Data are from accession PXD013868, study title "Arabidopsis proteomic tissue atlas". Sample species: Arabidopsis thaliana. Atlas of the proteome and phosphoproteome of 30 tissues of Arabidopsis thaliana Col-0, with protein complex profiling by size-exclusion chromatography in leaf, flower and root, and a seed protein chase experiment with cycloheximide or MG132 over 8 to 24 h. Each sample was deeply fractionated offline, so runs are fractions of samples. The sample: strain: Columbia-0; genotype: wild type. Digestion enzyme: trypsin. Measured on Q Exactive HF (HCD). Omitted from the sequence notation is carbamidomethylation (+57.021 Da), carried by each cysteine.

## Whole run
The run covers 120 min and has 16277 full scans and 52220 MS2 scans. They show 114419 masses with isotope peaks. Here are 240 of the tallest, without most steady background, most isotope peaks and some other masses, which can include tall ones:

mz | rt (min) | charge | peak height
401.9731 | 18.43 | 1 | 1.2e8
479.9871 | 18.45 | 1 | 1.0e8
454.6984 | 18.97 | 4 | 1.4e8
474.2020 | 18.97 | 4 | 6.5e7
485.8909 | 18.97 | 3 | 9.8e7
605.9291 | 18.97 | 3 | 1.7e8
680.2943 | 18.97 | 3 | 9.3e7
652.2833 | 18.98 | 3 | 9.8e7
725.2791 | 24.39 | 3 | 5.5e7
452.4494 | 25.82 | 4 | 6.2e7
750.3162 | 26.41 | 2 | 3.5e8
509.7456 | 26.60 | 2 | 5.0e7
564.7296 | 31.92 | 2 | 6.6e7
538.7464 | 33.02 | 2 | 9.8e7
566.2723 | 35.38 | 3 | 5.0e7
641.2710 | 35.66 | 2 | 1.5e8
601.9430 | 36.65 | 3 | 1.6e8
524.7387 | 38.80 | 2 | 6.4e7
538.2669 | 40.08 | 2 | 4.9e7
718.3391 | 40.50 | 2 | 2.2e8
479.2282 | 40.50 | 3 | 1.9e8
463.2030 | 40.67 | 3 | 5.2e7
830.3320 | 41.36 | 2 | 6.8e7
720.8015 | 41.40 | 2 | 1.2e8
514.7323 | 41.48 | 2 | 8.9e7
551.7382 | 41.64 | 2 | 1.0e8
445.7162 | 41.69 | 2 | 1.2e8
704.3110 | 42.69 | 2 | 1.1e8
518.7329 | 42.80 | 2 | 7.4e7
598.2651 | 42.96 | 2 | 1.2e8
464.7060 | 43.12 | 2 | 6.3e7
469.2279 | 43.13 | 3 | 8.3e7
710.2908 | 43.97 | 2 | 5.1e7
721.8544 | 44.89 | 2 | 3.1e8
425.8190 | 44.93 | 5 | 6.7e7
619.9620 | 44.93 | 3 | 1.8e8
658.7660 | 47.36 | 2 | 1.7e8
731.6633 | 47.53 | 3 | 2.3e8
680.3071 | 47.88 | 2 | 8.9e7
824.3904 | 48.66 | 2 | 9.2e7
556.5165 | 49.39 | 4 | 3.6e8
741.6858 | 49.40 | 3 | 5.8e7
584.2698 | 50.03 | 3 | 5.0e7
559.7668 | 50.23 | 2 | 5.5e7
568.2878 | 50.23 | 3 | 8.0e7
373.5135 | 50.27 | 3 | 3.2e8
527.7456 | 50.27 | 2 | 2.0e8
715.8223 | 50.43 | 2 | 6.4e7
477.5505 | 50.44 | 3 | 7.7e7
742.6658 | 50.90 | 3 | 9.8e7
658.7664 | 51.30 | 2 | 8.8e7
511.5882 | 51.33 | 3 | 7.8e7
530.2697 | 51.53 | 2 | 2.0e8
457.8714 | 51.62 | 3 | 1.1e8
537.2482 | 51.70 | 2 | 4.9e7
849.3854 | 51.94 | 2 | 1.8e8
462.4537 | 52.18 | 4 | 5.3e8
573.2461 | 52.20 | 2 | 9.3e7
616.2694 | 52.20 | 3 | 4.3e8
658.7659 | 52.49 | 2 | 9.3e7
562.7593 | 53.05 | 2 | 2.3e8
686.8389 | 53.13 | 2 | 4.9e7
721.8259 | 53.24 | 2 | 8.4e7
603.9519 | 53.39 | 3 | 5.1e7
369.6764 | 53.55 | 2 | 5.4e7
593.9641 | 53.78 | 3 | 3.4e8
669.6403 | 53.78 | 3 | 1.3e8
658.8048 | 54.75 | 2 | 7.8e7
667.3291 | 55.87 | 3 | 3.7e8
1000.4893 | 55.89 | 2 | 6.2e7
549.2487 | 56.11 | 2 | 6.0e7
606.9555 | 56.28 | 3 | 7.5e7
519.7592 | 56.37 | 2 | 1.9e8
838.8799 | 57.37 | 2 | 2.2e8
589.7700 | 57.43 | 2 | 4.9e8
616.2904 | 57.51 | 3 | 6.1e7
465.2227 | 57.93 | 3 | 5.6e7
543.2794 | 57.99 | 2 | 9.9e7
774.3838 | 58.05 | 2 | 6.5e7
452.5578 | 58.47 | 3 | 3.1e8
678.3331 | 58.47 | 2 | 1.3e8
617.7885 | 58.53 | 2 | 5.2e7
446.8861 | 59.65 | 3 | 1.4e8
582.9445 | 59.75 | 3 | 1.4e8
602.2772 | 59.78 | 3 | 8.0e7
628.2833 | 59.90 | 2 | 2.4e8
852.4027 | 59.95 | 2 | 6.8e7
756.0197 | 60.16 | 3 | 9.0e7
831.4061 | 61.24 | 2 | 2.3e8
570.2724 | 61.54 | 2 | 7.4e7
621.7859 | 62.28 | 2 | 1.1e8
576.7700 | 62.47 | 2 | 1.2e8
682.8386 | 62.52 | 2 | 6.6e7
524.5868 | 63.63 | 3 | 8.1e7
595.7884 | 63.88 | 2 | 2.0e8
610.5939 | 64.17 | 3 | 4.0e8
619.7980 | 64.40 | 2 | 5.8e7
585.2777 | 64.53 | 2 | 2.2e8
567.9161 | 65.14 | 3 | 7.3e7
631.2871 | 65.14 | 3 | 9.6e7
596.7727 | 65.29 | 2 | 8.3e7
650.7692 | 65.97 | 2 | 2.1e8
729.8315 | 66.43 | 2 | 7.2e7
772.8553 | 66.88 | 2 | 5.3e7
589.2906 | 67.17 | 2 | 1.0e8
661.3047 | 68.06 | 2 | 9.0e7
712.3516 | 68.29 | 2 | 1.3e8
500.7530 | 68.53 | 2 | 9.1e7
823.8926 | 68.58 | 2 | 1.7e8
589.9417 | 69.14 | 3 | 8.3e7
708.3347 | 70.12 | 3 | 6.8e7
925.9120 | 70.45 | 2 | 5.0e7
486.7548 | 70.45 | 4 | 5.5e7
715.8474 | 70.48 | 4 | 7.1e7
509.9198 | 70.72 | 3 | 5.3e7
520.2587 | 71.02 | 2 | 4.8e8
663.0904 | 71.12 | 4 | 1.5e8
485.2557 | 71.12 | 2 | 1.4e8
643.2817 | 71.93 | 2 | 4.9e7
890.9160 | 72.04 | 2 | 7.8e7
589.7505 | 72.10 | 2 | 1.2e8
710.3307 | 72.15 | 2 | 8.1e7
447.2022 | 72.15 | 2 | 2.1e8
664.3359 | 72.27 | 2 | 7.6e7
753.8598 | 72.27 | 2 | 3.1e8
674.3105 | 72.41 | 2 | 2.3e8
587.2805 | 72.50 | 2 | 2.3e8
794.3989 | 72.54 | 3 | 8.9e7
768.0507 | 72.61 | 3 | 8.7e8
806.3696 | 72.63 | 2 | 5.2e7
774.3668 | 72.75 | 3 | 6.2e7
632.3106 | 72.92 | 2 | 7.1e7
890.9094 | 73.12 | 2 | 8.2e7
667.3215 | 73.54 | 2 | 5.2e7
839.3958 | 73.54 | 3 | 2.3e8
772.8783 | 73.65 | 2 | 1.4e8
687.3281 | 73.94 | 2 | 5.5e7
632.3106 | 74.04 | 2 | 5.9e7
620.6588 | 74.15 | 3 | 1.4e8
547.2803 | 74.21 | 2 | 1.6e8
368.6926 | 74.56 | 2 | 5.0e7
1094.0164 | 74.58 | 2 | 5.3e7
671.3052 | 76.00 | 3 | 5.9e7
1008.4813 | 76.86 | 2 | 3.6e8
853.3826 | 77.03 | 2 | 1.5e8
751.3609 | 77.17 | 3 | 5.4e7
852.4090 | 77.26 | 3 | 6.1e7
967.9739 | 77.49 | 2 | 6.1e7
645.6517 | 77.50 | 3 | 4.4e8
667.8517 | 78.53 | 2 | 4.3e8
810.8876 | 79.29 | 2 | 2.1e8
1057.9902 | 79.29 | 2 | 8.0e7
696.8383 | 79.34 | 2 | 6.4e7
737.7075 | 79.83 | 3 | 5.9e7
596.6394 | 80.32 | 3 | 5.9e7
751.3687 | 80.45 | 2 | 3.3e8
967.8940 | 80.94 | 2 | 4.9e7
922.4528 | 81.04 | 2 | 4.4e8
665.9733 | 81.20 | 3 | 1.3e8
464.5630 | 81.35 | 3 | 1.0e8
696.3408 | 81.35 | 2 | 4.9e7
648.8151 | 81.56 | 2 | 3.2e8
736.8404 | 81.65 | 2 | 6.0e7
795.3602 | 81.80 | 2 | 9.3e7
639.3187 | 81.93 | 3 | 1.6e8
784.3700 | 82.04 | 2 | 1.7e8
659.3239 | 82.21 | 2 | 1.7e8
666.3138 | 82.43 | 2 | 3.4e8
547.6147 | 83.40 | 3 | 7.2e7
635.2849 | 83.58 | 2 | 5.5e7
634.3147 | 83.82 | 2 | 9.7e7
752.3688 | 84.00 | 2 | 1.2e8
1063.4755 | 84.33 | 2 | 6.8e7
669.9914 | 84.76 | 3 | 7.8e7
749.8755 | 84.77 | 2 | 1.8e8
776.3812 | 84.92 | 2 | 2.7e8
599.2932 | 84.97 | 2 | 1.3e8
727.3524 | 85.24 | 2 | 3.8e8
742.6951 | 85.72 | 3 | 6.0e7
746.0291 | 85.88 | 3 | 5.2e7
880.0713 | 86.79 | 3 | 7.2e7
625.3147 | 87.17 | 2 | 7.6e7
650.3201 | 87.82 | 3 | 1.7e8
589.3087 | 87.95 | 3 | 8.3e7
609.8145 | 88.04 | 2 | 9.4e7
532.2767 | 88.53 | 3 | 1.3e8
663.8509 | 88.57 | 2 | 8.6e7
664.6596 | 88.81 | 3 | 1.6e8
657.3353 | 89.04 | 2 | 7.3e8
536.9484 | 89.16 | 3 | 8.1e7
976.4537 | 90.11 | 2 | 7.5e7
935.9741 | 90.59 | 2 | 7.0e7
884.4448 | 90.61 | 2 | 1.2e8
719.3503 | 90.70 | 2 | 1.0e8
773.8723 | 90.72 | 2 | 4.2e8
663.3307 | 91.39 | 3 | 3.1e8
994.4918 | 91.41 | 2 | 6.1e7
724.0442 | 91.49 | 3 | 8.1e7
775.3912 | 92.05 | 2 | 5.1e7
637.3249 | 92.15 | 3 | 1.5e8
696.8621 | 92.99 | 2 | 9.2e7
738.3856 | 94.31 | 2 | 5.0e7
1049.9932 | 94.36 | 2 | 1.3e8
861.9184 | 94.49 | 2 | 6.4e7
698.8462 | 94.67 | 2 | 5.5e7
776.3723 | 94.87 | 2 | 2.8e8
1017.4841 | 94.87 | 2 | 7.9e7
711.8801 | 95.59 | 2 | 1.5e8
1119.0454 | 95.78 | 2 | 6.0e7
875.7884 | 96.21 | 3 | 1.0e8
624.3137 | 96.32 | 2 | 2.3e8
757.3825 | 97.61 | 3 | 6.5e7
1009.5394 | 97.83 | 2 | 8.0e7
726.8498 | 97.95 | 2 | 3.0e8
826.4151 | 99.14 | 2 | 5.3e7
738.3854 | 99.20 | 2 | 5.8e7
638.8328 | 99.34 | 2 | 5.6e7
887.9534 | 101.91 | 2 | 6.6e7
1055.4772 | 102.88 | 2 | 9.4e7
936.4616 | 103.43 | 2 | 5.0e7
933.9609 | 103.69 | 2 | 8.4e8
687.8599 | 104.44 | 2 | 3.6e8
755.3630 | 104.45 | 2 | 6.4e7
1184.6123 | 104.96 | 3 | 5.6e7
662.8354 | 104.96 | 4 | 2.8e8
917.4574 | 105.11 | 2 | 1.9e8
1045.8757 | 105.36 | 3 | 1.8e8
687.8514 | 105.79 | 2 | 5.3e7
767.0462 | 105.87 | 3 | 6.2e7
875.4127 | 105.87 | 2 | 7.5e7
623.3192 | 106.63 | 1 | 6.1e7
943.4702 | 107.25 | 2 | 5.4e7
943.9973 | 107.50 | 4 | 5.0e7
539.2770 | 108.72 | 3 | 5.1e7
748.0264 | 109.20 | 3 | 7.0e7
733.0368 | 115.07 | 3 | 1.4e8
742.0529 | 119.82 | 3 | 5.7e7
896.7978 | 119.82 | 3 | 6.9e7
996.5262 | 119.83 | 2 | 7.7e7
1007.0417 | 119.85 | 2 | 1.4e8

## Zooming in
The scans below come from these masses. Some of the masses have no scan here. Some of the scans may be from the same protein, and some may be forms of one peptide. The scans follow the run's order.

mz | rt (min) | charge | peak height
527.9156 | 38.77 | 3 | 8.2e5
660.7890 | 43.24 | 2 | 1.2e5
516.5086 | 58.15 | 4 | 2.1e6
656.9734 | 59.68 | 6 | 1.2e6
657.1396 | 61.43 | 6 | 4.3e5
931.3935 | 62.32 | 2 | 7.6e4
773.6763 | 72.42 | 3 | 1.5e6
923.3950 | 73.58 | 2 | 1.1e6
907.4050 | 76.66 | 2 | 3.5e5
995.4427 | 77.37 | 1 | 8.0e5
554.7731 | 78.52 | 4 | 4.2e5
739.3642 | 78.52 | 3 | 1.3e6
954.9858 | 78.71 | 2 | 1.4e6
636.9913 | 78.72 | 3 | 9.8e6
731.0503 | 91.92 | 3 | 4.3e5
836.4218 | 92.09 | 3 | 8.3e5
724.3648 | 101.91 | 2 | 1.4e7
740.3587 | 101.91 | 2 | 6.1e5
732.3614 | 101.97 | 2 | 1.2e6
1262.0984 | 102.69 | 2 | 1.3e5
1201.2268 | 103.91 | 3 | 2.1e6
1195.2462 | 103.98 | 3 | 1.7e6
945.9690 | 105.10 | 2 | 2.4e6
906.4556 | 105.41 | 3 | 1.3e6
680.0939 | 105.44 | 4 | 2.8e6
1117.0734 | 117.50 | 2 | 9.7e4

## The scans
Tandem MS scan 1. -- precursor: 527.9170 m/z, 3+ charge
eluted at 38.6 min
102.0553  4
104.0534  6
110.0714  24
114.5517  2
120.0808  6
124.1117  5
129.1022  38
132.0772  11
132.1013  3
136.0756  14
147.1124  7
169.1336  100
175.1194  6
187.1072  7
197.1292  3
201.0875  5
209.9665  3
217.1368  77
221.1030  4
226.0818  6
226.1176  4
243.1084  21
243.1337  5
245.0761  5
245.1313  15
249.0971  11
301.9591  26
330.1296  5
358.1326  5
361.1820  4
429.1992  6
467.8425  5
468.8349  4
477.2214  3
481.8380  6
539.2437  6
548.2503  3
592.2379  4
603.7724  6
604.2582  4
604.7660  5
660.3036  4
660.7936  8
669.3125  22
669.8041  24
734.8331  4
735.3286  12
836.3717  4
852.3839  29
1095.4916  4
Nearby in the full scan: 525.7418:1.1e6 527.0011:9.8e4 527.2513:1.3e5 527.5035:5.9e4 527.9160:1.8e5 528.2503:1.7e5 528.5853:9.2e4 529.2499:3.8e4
Best match: LMNQDKPQNHDEL, very likely
Fragment assignments: 217.1368 -> a2, 852.3839 -> y7, 110.0714 -> Imm-H, 669.3125 -> y11^2, 245.1313 -> b2, 660.7936 -> y11-17^2, 539.2437 -> y9-18^2, 603.7724 -> y10-17^2, 104.0534 -> Imm-M, 358.1326 -> internal NQD, 243.1337 -> y2-18, 102.0553 -> Imm-E, 1095.4916 -> y9, 734.8331 -> y12^2, 660.3036 -> y11-18^2, 132.1013 -> y1, 548.2503 -> y9^2, 477.2214 -> internal PQNH

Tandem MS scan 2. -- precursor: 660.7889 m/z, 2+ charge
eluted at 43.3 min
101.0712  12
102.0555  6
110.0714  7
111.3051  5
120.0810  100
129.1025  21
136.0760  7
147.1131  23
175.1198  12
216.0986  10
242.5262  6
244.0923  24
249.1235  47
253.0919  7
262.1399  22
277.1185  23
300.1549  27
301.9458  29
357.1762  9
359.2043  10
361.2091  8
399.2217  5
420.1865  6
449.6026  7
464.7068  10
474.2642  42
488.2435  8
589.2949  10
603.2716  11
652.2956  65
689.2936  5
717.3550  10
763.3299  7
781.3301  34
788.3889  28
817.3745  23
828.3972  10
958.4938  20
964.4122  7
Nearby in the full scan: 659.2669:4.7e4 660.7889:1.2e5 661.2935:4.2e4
Best match: NELM(ox)DVDEPSR, near certain
Fragment assignments: 244.0923 -> b2, 817.3745 -> y7, 175.1198 -> y1, 603.2716 -> y5, 216.0986 -> a2, 359.2043 -> y3, 357.1762 -> b3, 488.2435 -> y4, 964.4122 -> y8, 102.0555 -> Imm-E
Further peaks fit a co-eluting peptide: FSQGLAQDPTTR/2 at m/z 660.83, with 420.1865 -> b4, 474.2642 -> y4, 589.2949 -> y5, 717.3550 -> y6, 788.3889 -> y7, 958.4938 -> y9

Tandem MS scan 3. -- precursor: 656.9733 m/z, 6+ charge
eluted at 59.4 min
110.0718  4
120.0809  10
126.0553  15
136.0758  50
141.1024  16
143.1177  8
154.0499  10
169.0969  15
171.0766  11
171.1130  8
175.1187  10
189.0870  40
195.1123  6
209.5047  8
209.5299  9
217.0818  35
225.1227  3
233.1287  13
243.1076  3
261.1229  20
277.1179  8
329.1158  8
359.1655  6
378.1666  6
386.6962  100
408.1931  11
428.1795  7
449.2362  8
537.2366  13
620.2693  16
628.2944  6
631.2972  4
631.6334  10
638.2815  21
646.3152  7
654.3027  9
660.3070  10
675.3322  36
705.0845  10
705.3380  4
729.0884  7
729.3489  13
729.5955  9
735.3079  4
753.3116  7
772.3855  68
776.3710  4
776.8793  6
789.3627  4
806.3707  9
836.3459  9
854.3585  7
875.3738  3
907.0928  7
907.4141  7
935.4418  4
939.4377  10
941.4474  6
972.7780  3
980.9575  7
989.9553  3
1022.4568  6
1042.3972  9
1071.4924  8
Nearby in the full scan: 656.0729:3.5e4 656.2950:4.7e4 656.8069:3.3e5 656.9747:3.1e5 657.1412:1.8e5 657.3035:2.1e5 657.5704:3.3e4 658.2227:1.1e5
Best match: SEPYFETPAPPPSFGHVSHVGHQSPNESYPPEHHR at M+2, very likely
Fragment assignments: 386.6962 -> y6^2, 772.3855 -> y6, 136.0758 -> Imm-Y, 189.0870 -> a2, 675.3322 -> y5, 217.0818 -> b2, 638.2815 -> internal PYFET, 261.1229 -> internal PY, 141.1024 -> internal PA-28, 169.0969 -> internal PA, 233.1287 -> internal PY-28, 537.2366 -> internal EPYF, 408.1931 -> internal PYF, 939.4377 -> y25^3, 175.1187 -> y1, 120.0809 -> Imm-F, 836.3459 -> b7-18, 277.1179 -> internal FE, 449.2362 -> y3, 428.1795 -> internal SPNE, 854.3585 -> b7, 907.0928 -> y24^3, 753.3116 -> b6, 195.1123 -> internal PP, 378.1666 -> internal FET, 1022.4568 -> b9, 110.0718 -> Imm-H, 789.3627 -> y13^2, 735.3079 -> b6-18, 935.4418 -> y7, 225.1227 -> y3^2

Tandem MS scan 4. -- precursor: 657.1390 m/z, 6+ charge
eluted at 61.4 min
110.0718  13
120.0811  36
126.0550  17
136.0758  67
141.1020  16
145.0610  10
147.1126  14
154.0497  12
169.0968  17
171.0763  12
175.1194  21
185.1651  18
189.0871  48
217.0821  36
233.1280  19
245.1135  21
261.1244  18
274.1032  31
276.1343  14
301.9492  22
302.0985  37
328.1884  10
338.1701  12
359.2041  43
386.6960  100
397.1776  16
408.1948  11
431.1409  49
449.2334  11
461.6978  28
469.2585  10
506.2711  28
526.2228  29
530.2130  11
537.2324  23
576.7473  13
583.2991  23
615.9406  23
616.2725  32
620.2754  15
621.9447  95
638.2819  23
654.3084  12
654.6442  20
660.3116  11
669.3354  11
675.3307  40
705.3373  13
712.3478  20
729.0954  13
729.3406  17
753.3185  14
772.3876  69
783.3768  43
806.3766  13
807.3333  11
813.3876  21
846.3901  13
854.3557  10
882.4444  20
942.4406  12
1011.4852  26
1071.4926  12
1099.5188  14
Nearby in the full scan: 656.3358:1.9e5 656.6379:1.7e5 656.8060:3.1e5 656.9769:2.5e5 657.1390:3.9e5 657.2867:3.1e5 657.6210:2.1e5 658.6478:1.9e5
Best match: SEPYFETPAPPPSFGHVSHVGHQSPNESYPPEHHR at M+3, long shot; or SEPYFETPAPPPSFGHVSHVGHQSPN(deam)ESYPPEHHR at M+2, long shot; or SEPYFETPAPPPSFGHVSHVGHQ(deam)SPNESYPPEHHR at M+2, long shot
Fragment assignments, assuming the first: 386.6960 -> y6^2, 772.3876 -> y6, 136.0758 -> Imm-Y, 189.0871 -> a2, 675.3307 -> y5, 217.0821 -> b2, 120.0811 -> Imm-F, 537.2324 -> internal EPYF, 638.2819 -> internal PYFET, 175.1194 -> y1, 753.3185 -> b6, 110.0718 -> Imm-H, 338.1701 -> y5^2, 408.1948 -> internal PYF, 449.2334 -> y3, 854.3557 -> b7

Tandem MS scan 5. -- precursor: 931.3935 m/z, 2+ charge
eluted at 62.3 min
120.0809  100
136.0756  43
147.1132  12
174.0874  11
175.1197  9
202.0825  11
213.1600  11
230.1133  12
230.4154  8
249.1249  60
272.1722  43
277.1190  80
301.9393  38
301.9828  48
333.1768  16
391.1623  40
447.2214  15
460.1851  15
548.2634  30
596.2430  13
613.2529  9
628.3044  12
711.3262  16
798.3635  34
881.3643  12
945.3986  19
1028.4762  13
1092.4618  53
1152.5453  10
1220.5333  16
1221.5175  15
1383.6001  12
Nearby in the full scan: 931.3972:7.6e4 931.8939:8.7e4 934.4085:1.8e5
Best match: FENSYQFM(ox)SYTNGEK at M+1, near certain
Fragment assignments: 120.0809 -> Imm-F, 277.1190 -> b2, 249.1249 -> a2, 1092.4618 -> y9, 136.0756 -> Imm-Y, 391.1623 -> b3, 798.3635 -> y7, 548.2634 -> y5, 945.3986 -> y8, 1220.5333 -> y10, 333.1768 -> y3, 711.3262 -> y6, 460.1851 -> b4-18, 447.2214 -> y4, 1028.4762 -> y9-64, 147.1132 -> y1, 1383.6001 -> y11, 202.0825 -> internal NS, 174.0874 -> internal NS-28

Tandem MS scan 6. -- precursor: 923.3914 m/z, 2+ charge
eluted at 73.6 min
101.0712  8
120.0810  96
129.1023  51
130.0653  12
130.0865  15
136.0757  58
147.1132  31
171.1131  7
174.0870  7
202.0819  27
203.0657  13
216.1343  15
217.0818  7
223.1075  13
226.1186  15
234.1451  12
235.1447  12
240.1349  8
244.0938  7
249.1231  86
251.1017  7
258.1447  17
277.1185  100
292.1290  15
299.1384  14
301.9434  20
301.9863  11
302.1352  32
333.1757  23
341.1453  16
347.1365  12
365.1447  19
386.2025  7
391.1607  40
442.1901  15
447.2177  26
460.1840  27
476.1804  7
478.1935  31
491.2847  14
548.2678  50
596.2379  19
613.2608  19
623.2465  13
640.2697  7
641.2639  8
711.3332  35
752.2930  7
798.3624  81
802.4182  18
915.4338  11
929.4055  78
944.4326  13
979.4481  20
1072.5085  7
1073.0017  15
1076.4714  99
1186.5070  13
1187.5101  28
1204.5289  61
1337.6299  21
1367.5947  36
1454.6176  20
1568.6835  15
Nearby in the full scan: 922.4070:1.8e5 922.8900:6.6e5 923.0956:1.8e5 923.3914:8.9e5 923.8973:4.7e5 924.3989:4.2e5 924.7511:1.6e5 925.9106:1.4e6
Best match: FENSYQFMSYTNGEK at M+1, near certain
Fragment assignments: 277.1185 -> b2, 1076.4714 -> y9, 120.0810 -> Imm-F, 249.1231 -> a2, 798.3624 -> y7, 929.4055 -> y8, 1204.5289 -> y10, 136.0757 -> Imm-Y, 129.1023 -> y1-18, 548.2678 -> y5, 391.1607 -> b3, 1367.5947 -> y11, 711.3332 -> y6, 147.1132 -> y1, 478.1935 -> b4, 1187.5101 -> y10-17, 202.0819 -> internal NS, 460.1840 -> b4-18, 447.2177 -> y4, 333.1757 -> y3, 1454.6176 -> y12, 613.2608 -> a5, 365.1447 -> internal NSY, 258.1447 -> y2-18, 292.1290 -> internal YQ, 130.0865 -> y1-17, 1568.6835 -> y13, 1186.5070 -> y10-18, 623.2465 -> b5-18, 223.1075 -> internal SY-28, 347.1365 -> internal NSY-18, 641.2639 -> b5, 101.0712 -> Imm-Q, 174.0870 -> internal NS-28, 752.2930 -> b6-17, 251.1017 -> internal SY, 244.0938 -> internal EN

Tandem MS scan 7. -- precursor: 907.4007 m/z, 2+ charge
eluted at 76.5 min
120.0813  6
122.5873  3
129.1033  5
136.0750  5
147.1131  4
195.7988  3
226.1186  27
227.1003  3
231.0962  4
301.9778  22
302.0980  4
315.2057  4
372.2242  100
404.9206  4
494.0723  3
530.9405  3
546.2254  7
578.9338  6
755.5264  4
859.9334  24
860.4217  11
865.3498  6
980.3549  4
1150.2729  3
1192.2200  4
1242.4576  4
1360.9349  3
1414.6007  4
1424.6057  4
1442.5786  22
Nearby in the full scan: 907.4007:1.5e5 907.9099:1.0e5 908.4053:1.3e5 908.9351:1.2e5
Best match: (pyro)-QRYDFGDDFDTVPQK, very likely
Fragment assignments: 372.2242 -> y3, 226.1186 -> internal PQ, 1442.5786 -> b12, 546.2254 -> b4, 120.0813 -> Imm-F, 865.3498 -> b7, 136.0750 -> Imm-Y, 129.1033 -> y1-18, 1242.4576 -> b10, 980.3549 -> b8, 147.1131 -> y1

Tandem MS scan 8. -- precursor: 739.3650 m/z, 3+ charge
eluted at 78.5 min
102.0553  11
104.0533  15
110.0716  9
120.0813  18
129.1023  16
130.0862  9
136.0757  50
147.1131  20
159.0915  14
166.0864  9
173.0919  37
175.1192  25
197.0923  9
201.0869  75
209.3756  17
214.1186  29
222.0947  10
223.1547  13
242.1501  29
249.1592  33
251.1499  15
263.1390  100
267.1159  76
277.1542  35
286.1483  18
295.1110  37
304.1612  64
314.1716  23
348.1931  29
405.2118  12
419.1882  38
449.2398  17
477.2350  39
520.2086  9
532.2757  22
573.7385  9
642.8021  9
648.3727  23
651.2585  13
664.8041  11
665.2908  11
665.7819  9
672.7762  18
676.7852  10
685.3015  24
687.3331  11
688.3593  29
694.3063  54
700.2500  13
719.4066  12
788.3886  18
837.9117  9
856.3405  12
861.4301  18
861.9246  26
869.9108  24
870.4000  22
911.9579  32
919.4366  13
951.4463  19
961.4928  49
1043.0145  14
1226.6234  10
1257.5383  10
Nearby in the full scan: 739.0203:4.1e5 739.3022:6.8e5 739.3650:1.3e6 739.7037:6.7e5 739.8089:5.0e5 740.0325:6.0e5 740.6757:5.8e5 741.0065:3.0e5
Best match: MYVTLDRYENDWEVVKR, very likely
Fragment assignments: 267.1159 -> a2, 136.0757 -> Imm-Y, 961.4928 -> y15^2, 295.1110 -> b2, 911.9579 -> y14^2, 861.9246 -> y13^2 13C, 175.1192 -> y1, 861.4301 -> y13^2, 104.0533 -> Imm-M, 1043.0145 -> y16^2, 159.0915 -> Imm-W, 102.0553 -> Imm-E
Further peaks fit a co-eluting peptide: AEIYSDYM(ox)QEHLAPSGFLK/3 at m/z 739.02, with 147.1131 -> y1, 201.0869 -> b2, 314.1716 -> b3, 477.2350 -> b4, 648.3727 -> y6, 719.4066 -> y7

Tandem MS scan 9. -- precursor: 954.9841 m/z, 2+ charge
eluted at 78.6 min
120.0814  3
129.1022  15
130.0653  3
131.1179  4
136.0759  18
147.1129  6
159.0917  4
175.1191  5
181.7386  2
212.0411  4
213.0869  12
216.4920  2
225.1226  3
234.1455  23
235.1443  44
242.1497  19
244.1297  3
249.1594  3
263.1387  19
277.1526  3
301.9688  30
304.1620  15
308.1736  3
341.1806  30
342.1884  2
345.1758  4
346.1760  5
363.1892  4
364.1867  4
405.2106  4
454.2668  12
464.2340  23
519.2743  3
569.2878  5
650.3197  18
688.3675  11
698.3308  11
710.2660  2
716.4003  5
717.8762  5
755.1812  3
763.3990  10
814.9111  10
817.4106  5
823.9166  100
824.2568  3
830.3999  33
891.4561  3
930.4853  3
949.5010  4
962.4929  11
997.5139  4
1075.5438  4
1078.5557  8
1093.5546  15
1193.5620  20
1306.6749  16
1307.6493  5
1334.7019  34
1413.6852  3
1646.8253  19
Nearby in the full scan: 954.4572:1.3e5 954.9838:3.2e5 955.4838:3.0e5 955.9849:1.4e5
Best match: YVPDKLDESVLWTESK, near certain
Fragment assignments: 823.9166 -> y14^2, 235.1443 -> a2, 341.1806 -> internal PDK, 234.1455 -> y2, 464.2340 -> y4, 1193.5620 -> y10, 263.1387 -> b2, 1646.8253 -> y14, 136.0759 -> Imm-Y, 650.3197 -> y5, 1306.6749 -> y11, 129.1022 -> y1-18, 454.2668 -> internal PDKL, 213.0869 -> internal PD, 814.9111 -> y14-18^2, 763.3990 -> y6, 1078.5557 -> y9, 147.1129 -> y1, 716.4003 -> b6, 717.8762 -> y12^2, 363.1892 -> y3, 345.1758 -> y3-18, 949.5010 -> y8, 159.0917 -> Imm-W, 244.1297 -> internal DK

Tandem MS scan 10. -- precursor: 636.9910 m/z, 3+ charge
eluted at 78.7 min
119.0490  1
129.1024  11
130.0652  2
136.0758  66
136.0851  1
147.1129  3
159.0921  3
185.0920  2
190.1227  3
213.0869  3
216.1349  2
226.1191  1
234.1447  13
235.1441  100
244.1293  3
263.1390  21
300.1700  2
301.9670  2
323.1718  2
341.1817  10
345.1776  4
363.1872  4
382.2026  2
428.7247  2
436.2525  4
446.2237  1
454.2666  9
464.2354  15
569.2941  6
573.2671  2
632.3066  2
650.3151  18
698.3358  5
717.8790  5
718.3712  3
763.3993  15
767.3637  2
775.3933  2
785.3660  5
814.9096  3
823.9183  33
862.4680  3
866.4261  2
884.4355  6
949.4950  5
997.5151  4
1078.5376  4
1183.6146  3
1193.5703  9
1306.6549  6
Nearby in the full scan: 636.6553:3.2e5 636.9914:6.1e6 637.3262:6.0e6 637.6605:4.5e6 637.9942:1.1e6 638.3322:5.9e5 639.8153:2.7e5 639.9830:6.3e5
The same neutral mass as scan 9, in a different charge state and at about the same time. Recurring here: that scan's y5, y6, y8, y9, y10, y11, y12^2 and y14^2.
Best match: YVPDKLDESVLWTESK, near certain
Fragment assignments: 235.1441 -> a2, 136.0758 -> Imm-Y, 823.9183 -> y14^2, 263.1390 -> b2, 650.3151 -> y5, 763.3993 -> y6, 464.2354 -> y4, 234.1447 -> y2, 129.1024 -> y1-18, 341.1817 -> internal PDK, 454.2666 -> internal PDKL, 1193.5703 -> y10, 569.2941 -> internal PDKLD, 1306.6549 -> y11, 717.8790 -> y12^2, 949.4950 -> y8, 698.3358 -> internal PDKLDE, 363.1872 -> y3, 1078.5376 -> y9, 345.1776 -> y3-18, 159.0921 -> Imm-W, 862.4680 -> y7, 213.0869 -> internal PD, 814.9096 -> y14-18^2, 147.1129 -> y1, 244.1293 -> internal DK, 775.3933 -> y13^2, 185.0920 -> internal PD-28, 216.1349 -> y2-18, 300.1700 -> internal LW, 382.2026 -> y6^2, 632.3066 -> y5-18, 446.2237 -> y4-18

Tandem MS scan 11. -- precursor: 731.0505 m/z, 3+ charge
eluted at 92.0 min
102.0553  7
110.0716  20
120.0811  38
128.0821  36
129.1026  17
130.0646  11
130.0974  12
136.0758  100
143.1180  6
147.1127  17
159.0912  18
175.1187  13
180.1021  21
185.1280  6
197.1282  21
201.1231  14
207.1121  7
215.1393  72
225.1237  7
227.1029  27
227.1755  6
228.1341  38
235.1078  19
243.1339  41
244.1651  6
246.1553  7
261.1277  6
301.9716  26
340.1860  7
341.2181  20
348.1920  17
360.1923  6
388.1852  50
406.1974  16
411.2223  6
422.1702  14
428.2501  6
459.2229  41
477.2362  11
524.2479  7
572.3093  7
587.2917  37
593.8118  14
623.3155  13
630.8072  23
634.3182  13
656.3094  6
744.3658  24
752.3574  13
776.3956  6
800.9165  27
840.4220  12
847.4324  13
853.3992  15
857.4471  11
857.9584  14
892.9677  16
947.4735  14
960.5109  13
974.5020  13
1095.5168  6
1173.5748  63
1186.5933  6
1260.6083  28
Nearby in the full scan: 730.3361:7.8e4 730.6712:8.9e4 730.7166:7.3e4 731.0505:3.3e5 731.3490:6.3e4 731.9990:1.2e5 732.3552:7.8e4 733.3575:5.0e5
Best match: ELYALLNLSPEASDEEIRK at M+1, near certain
Fragment assignments: 136.0758 -> Imm-Y, 215.1393 -> a2, 1173.5748 -> y10, 388.1852 -> b3-18, 459.2229 -> b4-18, 243.1339 -> b2, 228.1341 -> internal LN, 587.2917 -> y10^2, 1260.6083 -> y11, 800.9165 -> y14^2, 227.1029 -> internal PE, 744.3658 -> y13^2, 630.8072 -> y11^2, 341.2181 -> internal LLN, 235.1078 -> internal YA, 147.1127 -> y1, 348.1920 -> internal LYA, 129.1026 -> y1-18, 406.1974 -> b3, 892.9677 -> y16^2, 947.4735 -> y8, 201.1231 -> internal LS, 974.5020 -> y17^2, 477.2362 -> b4, 857.4471 -> y15^2, 572.3093 -> b5-18, 207.1121 -> internal YA-28, 225.1237 -> b2-18, 102.0553 -> a1, 227.1755 -> internal LL, 185.1280 -> internal AL, 428.2501 -> internal LNLS

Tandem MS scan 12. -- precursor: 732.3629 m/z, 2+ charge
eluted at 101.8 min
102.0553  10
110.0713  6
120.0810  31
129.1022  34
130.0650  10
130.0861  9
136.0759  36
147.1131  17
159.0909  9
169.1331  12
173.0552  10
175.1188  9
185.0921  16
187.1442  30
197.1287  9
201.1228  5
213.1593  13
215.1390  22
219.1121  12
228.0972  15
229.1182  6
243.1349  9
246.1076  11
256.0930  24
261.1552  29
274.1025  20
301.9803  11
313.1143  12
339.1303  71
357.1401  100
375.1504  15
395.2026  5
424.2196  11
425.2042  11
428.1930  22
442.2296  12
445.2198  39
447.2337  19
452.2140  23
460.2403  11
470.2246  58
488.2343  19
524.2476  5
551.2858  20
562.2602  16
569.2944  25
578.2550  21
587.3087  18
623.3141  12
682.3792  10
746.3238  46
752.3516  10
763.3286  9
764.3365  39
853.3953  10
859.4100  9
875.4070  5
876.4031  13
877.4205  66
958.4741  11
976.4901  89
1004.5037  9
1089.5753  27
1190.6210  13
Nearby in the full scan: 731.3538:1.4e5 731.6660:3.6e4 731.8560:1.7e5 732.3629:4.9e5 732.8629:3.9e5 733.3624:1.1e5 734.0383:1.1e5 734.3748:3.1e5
Best match: DGTTIVLW(ox)DWNK, likely
Fragment assignments: 357.1401 -> b4-18, 976.4901 -> y7, 877.4205 -> y6, 470.2246 -> b5-18, 746.3238 -> y5-18, 764.3365 -> y5, 129.1022 -> y1-18, 187.1442 -> internal TI-28, 261.1552 -> y2, 1089.5753 -> y8, 569.2944 -> b6-18, 256.0930 -> b3-18, 215.1390 -> internal TI, 274.1025 -> b3, 488.2343 -> b5, 447.2337 -> y3, 587.3087 -> b6, 147.1131 -> y1, 562.2602 -> y4, 375.1504 -> b4, 1190.6210 -> y9, 213.1593 -> internal IV, 460.2403 -> a5, 958.4741 -> y7-18, 246.1076 -> a3, 682.3792 -> b7-18, 173.0552 -> b2, 197.1287 -> internal TI-18, 859.4100 -> y6-18, 130.0861 -> y1-17, 159.0909 -> Imm-W

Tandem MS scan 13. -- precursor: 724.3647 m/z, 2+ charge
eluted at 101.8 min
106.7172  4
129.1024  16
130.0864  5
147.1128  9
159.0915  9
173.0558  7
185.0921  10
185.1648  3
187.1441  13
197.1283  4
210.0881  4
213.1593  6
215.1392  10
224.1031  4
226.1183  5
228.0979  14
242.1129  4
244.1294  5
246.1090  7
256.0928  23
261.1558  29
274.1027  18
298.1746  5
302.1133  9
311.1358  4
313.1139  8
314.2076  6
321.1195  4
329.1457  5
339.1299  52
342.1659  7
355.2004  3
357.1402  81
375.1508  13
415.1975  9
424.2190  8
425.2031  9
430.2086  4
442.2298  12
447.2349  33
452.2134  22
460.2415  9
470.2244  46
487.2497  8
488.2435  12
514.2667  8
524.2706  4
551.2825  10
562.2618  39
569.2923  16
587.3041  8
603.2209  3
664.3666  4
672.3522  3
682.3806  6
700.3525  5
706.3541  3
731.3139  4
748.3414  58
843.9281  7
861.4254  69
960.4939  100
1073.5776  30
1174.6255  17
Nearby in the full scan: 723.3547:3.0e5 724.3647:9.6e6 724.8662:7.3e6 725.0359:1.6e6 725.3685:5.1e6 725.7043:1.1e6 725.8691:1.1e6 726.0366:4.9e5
Best match: DGTTIVLWDWNK, near certain
Fragment assignments: 960.4939 -> y7, 357.1402 -> b4-18, 861.4254 -> y6, 748.3414 -> y5, 470.2244 -> b5-18, 562.2618 -> y4, 447.2349 -> y3, 1073.5776 -> y8, 261.1558 -> y2, 256.0928 -> b3-18, 274.1027 -> b3, 1174.6255 -> y9, 129.1024 -> y1-18, 569.2923 -> b6-18, 375.1508 -> b4, 187.1441 -> internal TI-28, 215.1392 -> internal TI, 415.1975 -> internal LWD, 302.1133 -> internal WD, 147.1128 -> y1, 159.0915 -> Imm-W, 587.3041 -> b6, 514.2667 -> internal VLWD, 246.1090 -> a3, 173.0558 -> b2, 682.3806 -> b7-18, 213.1593 -> internal IV, 314.2076 -> internal TIV, 244.1294 -> y2-17, 130.0864 -> y1-17, 731.3139 -> y5-17, 430.2086 -> y3-17, 197.1283 -> internal TI-18, 185.1648 -> internal IV-28

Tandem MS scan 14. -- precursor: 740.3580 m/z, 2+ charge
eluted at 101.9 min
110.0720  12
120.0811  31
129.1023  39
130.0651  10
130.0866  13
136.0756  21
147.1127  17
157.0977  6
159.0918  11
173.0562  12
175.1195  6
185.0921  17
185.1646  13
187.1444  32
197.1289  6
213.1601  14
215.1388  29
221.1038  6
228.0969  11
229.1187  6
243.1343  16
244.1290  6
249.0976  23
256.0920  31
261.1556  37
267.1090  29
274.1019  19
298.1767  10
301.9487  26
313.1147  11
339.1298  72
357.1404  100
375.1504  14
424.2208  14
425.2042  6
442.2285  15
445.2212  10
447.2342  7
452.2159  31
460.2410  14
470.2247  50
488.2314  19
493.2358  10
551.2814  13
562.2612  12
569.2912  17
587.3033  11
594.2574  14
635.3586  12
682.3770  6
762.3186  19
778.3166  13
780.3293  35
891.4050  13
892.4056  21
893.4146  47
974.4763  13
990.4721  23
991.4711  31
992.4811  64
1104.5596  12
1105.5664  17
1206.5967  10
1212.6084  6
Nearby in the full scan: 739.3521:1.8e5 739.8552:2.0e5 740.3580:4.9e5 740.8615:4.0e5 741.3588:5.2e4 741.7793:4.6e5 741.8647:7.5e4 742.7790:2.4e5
Against scan 13, this peptide measures about 31.99 Da heavier. The peaks in common include that scan's b2, b3, b4, b6, y1, y2, y3 and y4. Shifted by that mass: that scan's y5 to 780.3293, y6 to 893.4146, y7 to 992.4811, y8 to 1105.5664.
Best match: DGTTIVLW(diox)DWNK, very likely
Fragment assignments: 357.1404 -> b4-18, 992.4811 -> y7, 470.2247 -> b5-18, 893.4146 -> y6, 129.1023 -> y1-18, 261.1556 -> y2, 780.3293 -> y5, 187.1444 -> internal TI-28, 256.0920 -> b3-18, 215.1388 -> internal TI, 762.3186 -> y5-18, 488.2314 -> b5, 274.1019 -> b3, 569.2912 -> b6-18, 1105.5664 -> y8, 147.1127 -> y1, 375.1504 -> b4, 213.1601 -> internal IV, 460.2410 -> a5, 974.4763 -> y7-18, 185.1646 -> internal IV-28, 130.0866 -> y1-17, 562.2612 -> y4, 173.0562 -> b2, 159.0918 -> Imm-W, 587.3033 -> b6, 447.2342 -> y3, 682.3770 -> b7-18, 244.1290 -> y2-17, 197.1289 -> internal TI-18

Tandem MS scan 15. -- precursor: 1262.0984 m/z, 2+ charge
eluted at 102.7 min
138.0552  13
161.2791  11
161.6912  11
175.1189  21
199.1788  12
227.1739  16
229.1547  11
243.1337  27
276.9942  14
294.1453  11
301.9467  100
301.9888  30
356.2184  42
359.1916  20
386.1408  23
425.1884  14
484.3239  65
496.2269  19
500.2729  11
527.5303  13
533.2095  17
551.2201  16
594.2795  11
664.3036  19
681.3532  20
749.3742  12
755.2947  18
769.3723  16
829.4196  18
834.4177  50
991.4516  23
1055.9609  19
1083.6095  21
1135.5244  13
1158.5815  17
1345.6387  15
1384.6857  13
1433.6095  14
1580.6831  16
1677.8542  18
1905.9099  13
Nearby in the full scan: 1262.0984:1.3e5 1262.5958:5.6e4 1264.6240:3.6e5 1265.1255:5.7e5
Best match: ELLVNEMLGTTDENEPLQAMM(ox)K at M+1, likely; or ELLVNEMLGTTDENEPLQAM(ox)MK at M+1, long shot
Fragment assignments, assuming the first: 834.4177 -> y7, 356.2184 -> b3, 243.1337 -> b2, 681.3532 -> b6-17, 496.2269 -> y4, 829.4196 -> b7, 1580.6831 -> y14, 425.1884 -> y3, 294.1453 -> y2

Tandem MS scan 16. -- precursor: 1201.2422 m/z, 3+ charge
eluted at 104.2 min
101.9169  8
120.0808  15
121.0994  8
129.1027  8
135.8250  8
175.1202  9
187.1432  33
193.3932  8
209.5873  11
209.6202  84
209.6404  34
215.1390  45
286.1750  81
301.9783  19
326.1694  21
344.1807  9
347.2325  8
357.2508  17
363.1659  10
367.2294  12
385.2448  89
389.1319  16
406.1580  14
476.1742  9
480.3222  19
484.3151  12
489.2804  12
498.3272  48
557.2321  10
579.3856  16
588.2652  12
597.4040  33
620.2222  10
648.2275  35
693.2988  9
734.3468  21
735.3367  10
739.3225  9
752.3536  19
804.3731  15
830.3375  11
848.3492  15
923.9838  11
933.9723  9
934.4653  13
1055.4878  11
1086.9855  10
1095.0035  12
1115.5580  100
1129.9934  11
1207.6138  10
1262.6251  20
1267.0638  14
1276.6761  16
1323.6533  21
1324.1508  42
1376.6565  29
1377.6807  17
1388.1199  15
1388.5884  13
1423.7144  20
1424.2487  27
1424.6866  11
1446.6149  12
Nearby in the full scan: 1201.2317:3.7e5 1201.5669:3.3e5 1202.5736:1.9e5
Best match: TIAVIVLDGWGESAPDQYNCIHN(deam)APTPAM(ox)DSLK at M+1, long shot; or TIAVIVLDGWGESAPDQYN(deam)CIHNAPTPAM(ox)DSLK at M+1, long shot; or TIAVIVLDGWGESAPDQ(deam)YNCIHNAPTPAM(ox)DSLK at M+1, long shot; or TIAVIVLDGWGESAPDQYNCIHNAPTPAM(ox)DSLK at M+2, long shot
Fragment assignments, assuming the first: 385.2448 -> b4, 286.1750 -> b3, 498.3272 -> b5, 215.1390 -> b2, 597.4040 -> b6, 187.1432 -> a2, 480.3222 -> b5-18, 357.2508 -> a4, 579.3856 -> b6-18, 1267.0638 -> y23^2, 1388.5884 -> y25^2, 367.2294 -> b4-18, 1095.0035 -> y19^2, 129.1027 -> y1-18, 347.2325 -> y3

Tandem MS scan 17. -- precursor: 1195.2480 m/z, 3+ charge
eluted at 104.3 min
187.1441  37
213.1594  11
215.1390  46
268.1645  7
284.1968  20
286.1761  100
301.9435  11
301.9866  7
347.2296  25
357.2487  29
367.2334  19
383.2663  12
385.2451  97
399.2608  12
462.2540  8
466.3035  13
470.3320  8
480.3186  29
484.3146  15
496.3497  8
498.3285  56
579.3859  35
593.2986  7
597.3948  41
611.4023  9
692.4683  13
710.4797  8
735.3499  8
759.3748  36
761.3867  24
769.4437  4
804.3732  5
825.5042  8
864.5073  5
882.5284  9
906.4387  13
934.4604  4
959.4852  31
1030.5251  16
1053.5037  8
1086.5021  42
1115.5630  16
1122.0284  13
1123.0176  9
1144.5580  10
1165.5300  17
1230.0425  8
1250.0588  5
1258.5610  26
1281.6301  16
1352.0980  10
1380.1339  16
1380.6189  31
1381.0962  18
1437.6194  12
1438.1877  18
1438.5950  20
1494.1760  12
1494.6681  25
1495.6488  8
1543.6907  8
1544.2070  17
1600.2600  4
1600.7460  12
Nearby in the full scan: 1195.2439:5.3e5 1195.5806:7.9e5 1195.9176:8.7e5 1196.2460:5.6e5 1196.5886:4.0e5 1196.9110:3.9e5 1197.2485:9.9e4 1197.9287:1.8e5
Best match: TIAVIVLDGWGESAPDQYNCIHNAPTPAMDSLK, near certain
Fragment assignments: 286.1761 -> b3, 385.2451 -> b4, 498.3285 -> b5, 215.1390 -> b2, 1086.5021 -> y19^2, 597.3948 -> b6, 187.1441 -> a2, 579.3859 -> b6-18, 959.4852 -> y9, 480.3186 -> b5-18, 357.2487 -> a4, 1258.5610 -> y23^2, 347.2296 -> y3, 1494.6681 -> y27^2 13C, 761.3867 -> y7, 284.1968 -> internal IAV, 367.2334 -> b4-18, 1165.5300 -> y21^2, 1380.1339 -> y25^2, 1030.5251 -> y10, 1281.6301 -> y12, 1122.0284 -> y20^2, 692.4683 -> b7-18, 1437.6194 -> y26^2, 1494.1760 -> y27^2, 383.2663 -> internal AVIV, 213.1594 -> internal VI, 1144.5580 -> y11, 882.5284 -> b9, 710.4797 -> b7, 1230.0425 -> y22^2, 462.2540 -> y4, 825.5042 -> b8, 1543.6907 -> y28^2, 470.3320 -> a5, 593.2986 -> y5, 268.1645 -> b3-18, 864.5073 -> b9-18, 1250.0588 -> y23-17^2, 1600.2600 -> y29^2

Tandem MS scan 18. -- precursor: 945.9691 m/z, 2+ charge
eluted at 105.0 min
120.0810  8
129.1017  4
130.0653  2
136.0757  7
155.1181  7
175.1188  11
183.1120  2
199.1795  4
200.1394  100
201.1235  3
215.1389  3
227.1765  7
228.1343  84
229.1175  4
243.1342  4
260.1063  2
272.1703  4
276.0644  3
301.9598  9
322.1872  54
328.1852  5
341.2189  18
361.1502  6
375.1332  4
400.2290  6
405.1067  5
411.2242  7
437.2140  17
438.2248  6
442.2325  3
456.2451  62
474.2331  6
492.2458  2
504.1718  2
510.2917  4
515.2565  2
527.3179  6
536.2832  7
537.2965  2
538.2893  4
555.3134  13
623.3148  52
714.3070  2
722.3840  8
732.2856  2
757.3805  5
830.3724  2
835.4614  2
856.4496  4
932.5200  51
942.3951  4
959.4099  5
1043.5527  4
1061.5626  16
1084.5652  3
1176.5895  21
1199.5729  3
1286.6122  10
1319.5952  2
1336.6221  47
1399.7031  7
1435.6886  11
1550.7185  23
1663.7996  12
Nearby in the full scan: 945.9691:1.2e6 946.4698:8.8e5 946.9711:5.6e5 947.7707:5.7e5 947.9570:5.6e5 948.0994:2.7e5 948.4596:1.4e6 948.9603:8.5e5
Best match: SGFSILSDDIVEIDQPR, very likely
Fragment assignments: 175.1188 -> y1, 1286.6122 -> y11, 120.0810 -> Imm-F, 1399.7031 -> y12, 361.1502 -> b4-18, 474.2331 -> b5-18, 400.2290 -> y3, 757.3805 -> y6, 856.4496 -> y7, 272.1703 -> y2, 1084.5652 -> y9, 1199.5729 -> y10, 492.2458 -> b5, 515.2565 -> y4

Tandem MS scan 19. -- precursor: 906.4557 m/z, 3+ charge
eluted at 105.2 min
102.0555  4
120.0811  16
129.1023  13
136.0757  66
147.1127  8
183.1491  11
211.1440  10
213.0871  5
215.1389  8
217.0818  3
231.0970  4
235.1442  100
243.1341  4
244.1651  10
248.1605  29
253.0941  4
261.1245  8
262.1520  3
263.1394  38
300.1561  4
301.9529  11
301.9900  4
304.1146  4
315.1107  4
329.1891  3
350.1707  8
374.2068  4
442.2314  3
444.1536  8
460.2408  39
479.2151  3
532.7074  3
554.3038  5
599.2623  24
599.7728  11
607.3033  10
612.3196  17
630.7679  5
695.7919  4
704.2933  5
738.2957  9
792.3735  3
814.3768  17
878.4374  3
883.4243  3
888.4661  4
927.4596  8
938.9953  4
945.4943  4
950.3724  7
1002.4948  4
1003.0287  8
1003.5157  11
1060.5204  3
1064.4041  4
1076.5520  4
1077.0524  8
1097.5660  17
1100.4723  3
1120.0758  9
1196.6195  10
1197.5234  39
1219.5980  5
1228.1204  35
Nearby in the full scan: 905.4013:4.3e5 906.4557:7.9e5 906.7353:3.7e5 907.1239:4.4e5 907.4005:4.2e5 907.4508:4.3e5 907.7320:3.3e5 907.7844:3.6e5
Best match: YVSESFETNTLHLVGLLSDGGVHSR, very likely
Fragment assignments: 235.1442 -> a2, 136.0757 -> Imm-Y, 263.1394 -> b2, 1228.1204 -> y23^2, 612.3196 -> y6, 1097.5660 -> y11, 814.3768 -> y8, 120.0811 -> Imm-F, 1196.6195 -> y12, 1120.0758 -> y21^2, 350.1707 -> b3, 215.1389 -> internal TL, 927.4596 -> y9, 1003.0287 -> y19^2, 1077.0524 -> y20^2 13C, 213.0871 -> internal ET-18, 1219.5980 -> b23-18^2, 231.0970 -> internal ET, 102.0555 -> Imm-E, 1076.5520 -> y20^2, 304.1146 -> internal SES, 479.2151 -> b4, 262.1520 -> y2, 217.0818 -> internal SE

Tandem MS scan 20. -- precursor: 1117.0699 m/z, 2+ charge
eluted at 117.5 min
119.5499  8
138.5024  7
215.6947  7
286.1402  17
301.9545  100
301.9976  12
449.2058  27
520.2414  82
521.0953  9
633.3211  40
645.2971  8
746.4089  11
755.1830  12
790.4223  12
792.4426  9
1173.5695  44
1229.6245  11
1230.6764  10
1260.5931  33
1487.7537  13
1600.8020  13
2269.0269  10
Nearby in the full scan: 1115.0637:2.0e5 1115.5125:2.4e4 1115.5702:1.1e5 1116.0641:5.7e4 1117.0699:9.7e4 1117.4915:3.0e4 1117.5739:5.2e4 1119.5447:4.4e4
Best match: (carb)-ELYALLNLSPEASDEEIRK, toss-up
Fragment assignments: 520.2414 -> b4, 1173.5695 -> y10, 633.3211 -> b5, 1260.5931 -> y11, 449.2058 -> b3, 286.1402 -> b2, 1600.8020 -> y14, 1487.7537 -> y13, 746.4089 -> b6

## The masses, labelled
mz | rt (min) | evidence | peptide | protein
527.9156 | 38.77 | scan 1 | LMNQDKPQNHDEL | PSL4
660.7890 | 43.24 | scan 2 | NELM(ox)DVDEPSR | PSL4
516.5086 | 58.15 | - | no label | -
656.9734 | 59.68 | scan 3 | SEPYFETPAPPPSFGHVSHVGHQSPNESYPPEHHR at M+2 | EULS3
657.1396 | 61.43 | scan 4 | SEPYFETPAPPPSFGHVSHVGHQSPNESYPPEHHR at M+3 (only a guess) | EULS3, if the peptide is right
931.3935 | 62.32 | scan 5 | FENSYQFM(ox)SYTNGEK at M+1 | PSL4
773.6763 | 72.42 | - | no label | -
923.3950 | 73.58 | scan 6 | FENSYQFMSYTNGEK at M+1 | PSL4
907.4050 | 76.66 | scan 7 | (pyro)-QRYDFGDDFDTVPQK | CSN3
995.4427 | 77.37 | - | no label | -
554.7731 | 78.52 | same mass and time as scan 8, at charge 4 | MYVTLDRYENDWEVVKR | PGM1
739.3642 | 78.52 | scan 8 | MYVTLDRYENDWEVVKR | PGM1
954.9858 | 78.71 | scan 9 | YVPDKLDESVLWTESK | EULS3
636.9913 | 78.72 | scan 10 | YVPDKLDESVLWTESK | EULS3
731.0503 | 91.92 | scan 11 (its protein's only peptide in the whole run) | ELYALLNLSPEASDEEIRK at M+1 | ATJ13 (rests on one peptide)
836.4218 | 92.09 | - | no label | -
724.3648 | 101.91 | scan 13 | DGTTIVLWDWNK | EULS3
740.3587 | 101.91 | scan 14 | DGTTIVLW(diox)DWNK | EULS3
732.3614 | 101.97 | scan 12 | DGTTIVLW(ox)DWNK (uncertain) | EULS3, if the peptide is right
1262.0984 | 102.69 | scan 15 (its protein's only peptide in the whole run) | ELLVNEMLGTTDENEPLQAMM(ox)K at M+1 (site uncertain) | APUM1 (or a close relative) (rests on one peptide)
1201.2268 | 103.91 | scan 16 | TIAVIVLDGWGESAPDQYNCIHN(deam)APTPAM(ox)DSLK at M+1 (uncertain) | PGM1
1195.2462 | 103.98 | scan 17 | TIAVIVLDGWGESAPDQYNCIHNAPTPAMDSLK | PGM1
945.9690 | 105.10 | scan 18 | SGFSILSDDIVEIDQPR | CSN3
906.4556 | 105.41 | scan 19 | YVSESFETNTLHLVGLLSDGGVHSR | PGM1
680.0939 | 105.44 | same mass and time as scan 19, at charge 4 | YVSESFETNTLHLVGLLSDGGVHSR | PGM1
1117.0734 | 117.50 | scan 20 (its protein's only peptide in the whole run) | (carb)-ELYALLNLSPEASDEEIRK (only a guess) | ATJ13, if the peptide is right (rests on one peptide)

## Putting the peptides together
- Scans 1, 2, 5 and 6: 3 peptides of Glucosidase 2 subunit beta (PSL4, Q9FM96). These scans cover residues 564-578, 597-607 and 635-647 of its 647 residues.
- Scans 3, 9, 10, 13 and 14: 3 peptides of Ricin B-like lectin EULS3 (EULS3, Q945P1). These scans cover residues 75-109, 247-262 and 295-306 of its 317 residues. Scans 4 and 12 may belong here too.
- Scans 7 and 18: 2 peptides of COP9 signalosome complex subunit 3 (CSN3, Q8W575). These scans cover residues 162-178 and 412-426 of its 429 residues.
- Scans 8, 16, 17 and 19: 3 peptides of 2,3-bisphosphoglycerate-independent phosphoglycerate mutase 1 (PGM1, O04499). These scans cover residues 20-52, 117-141 and 206-222 of its 557 residues.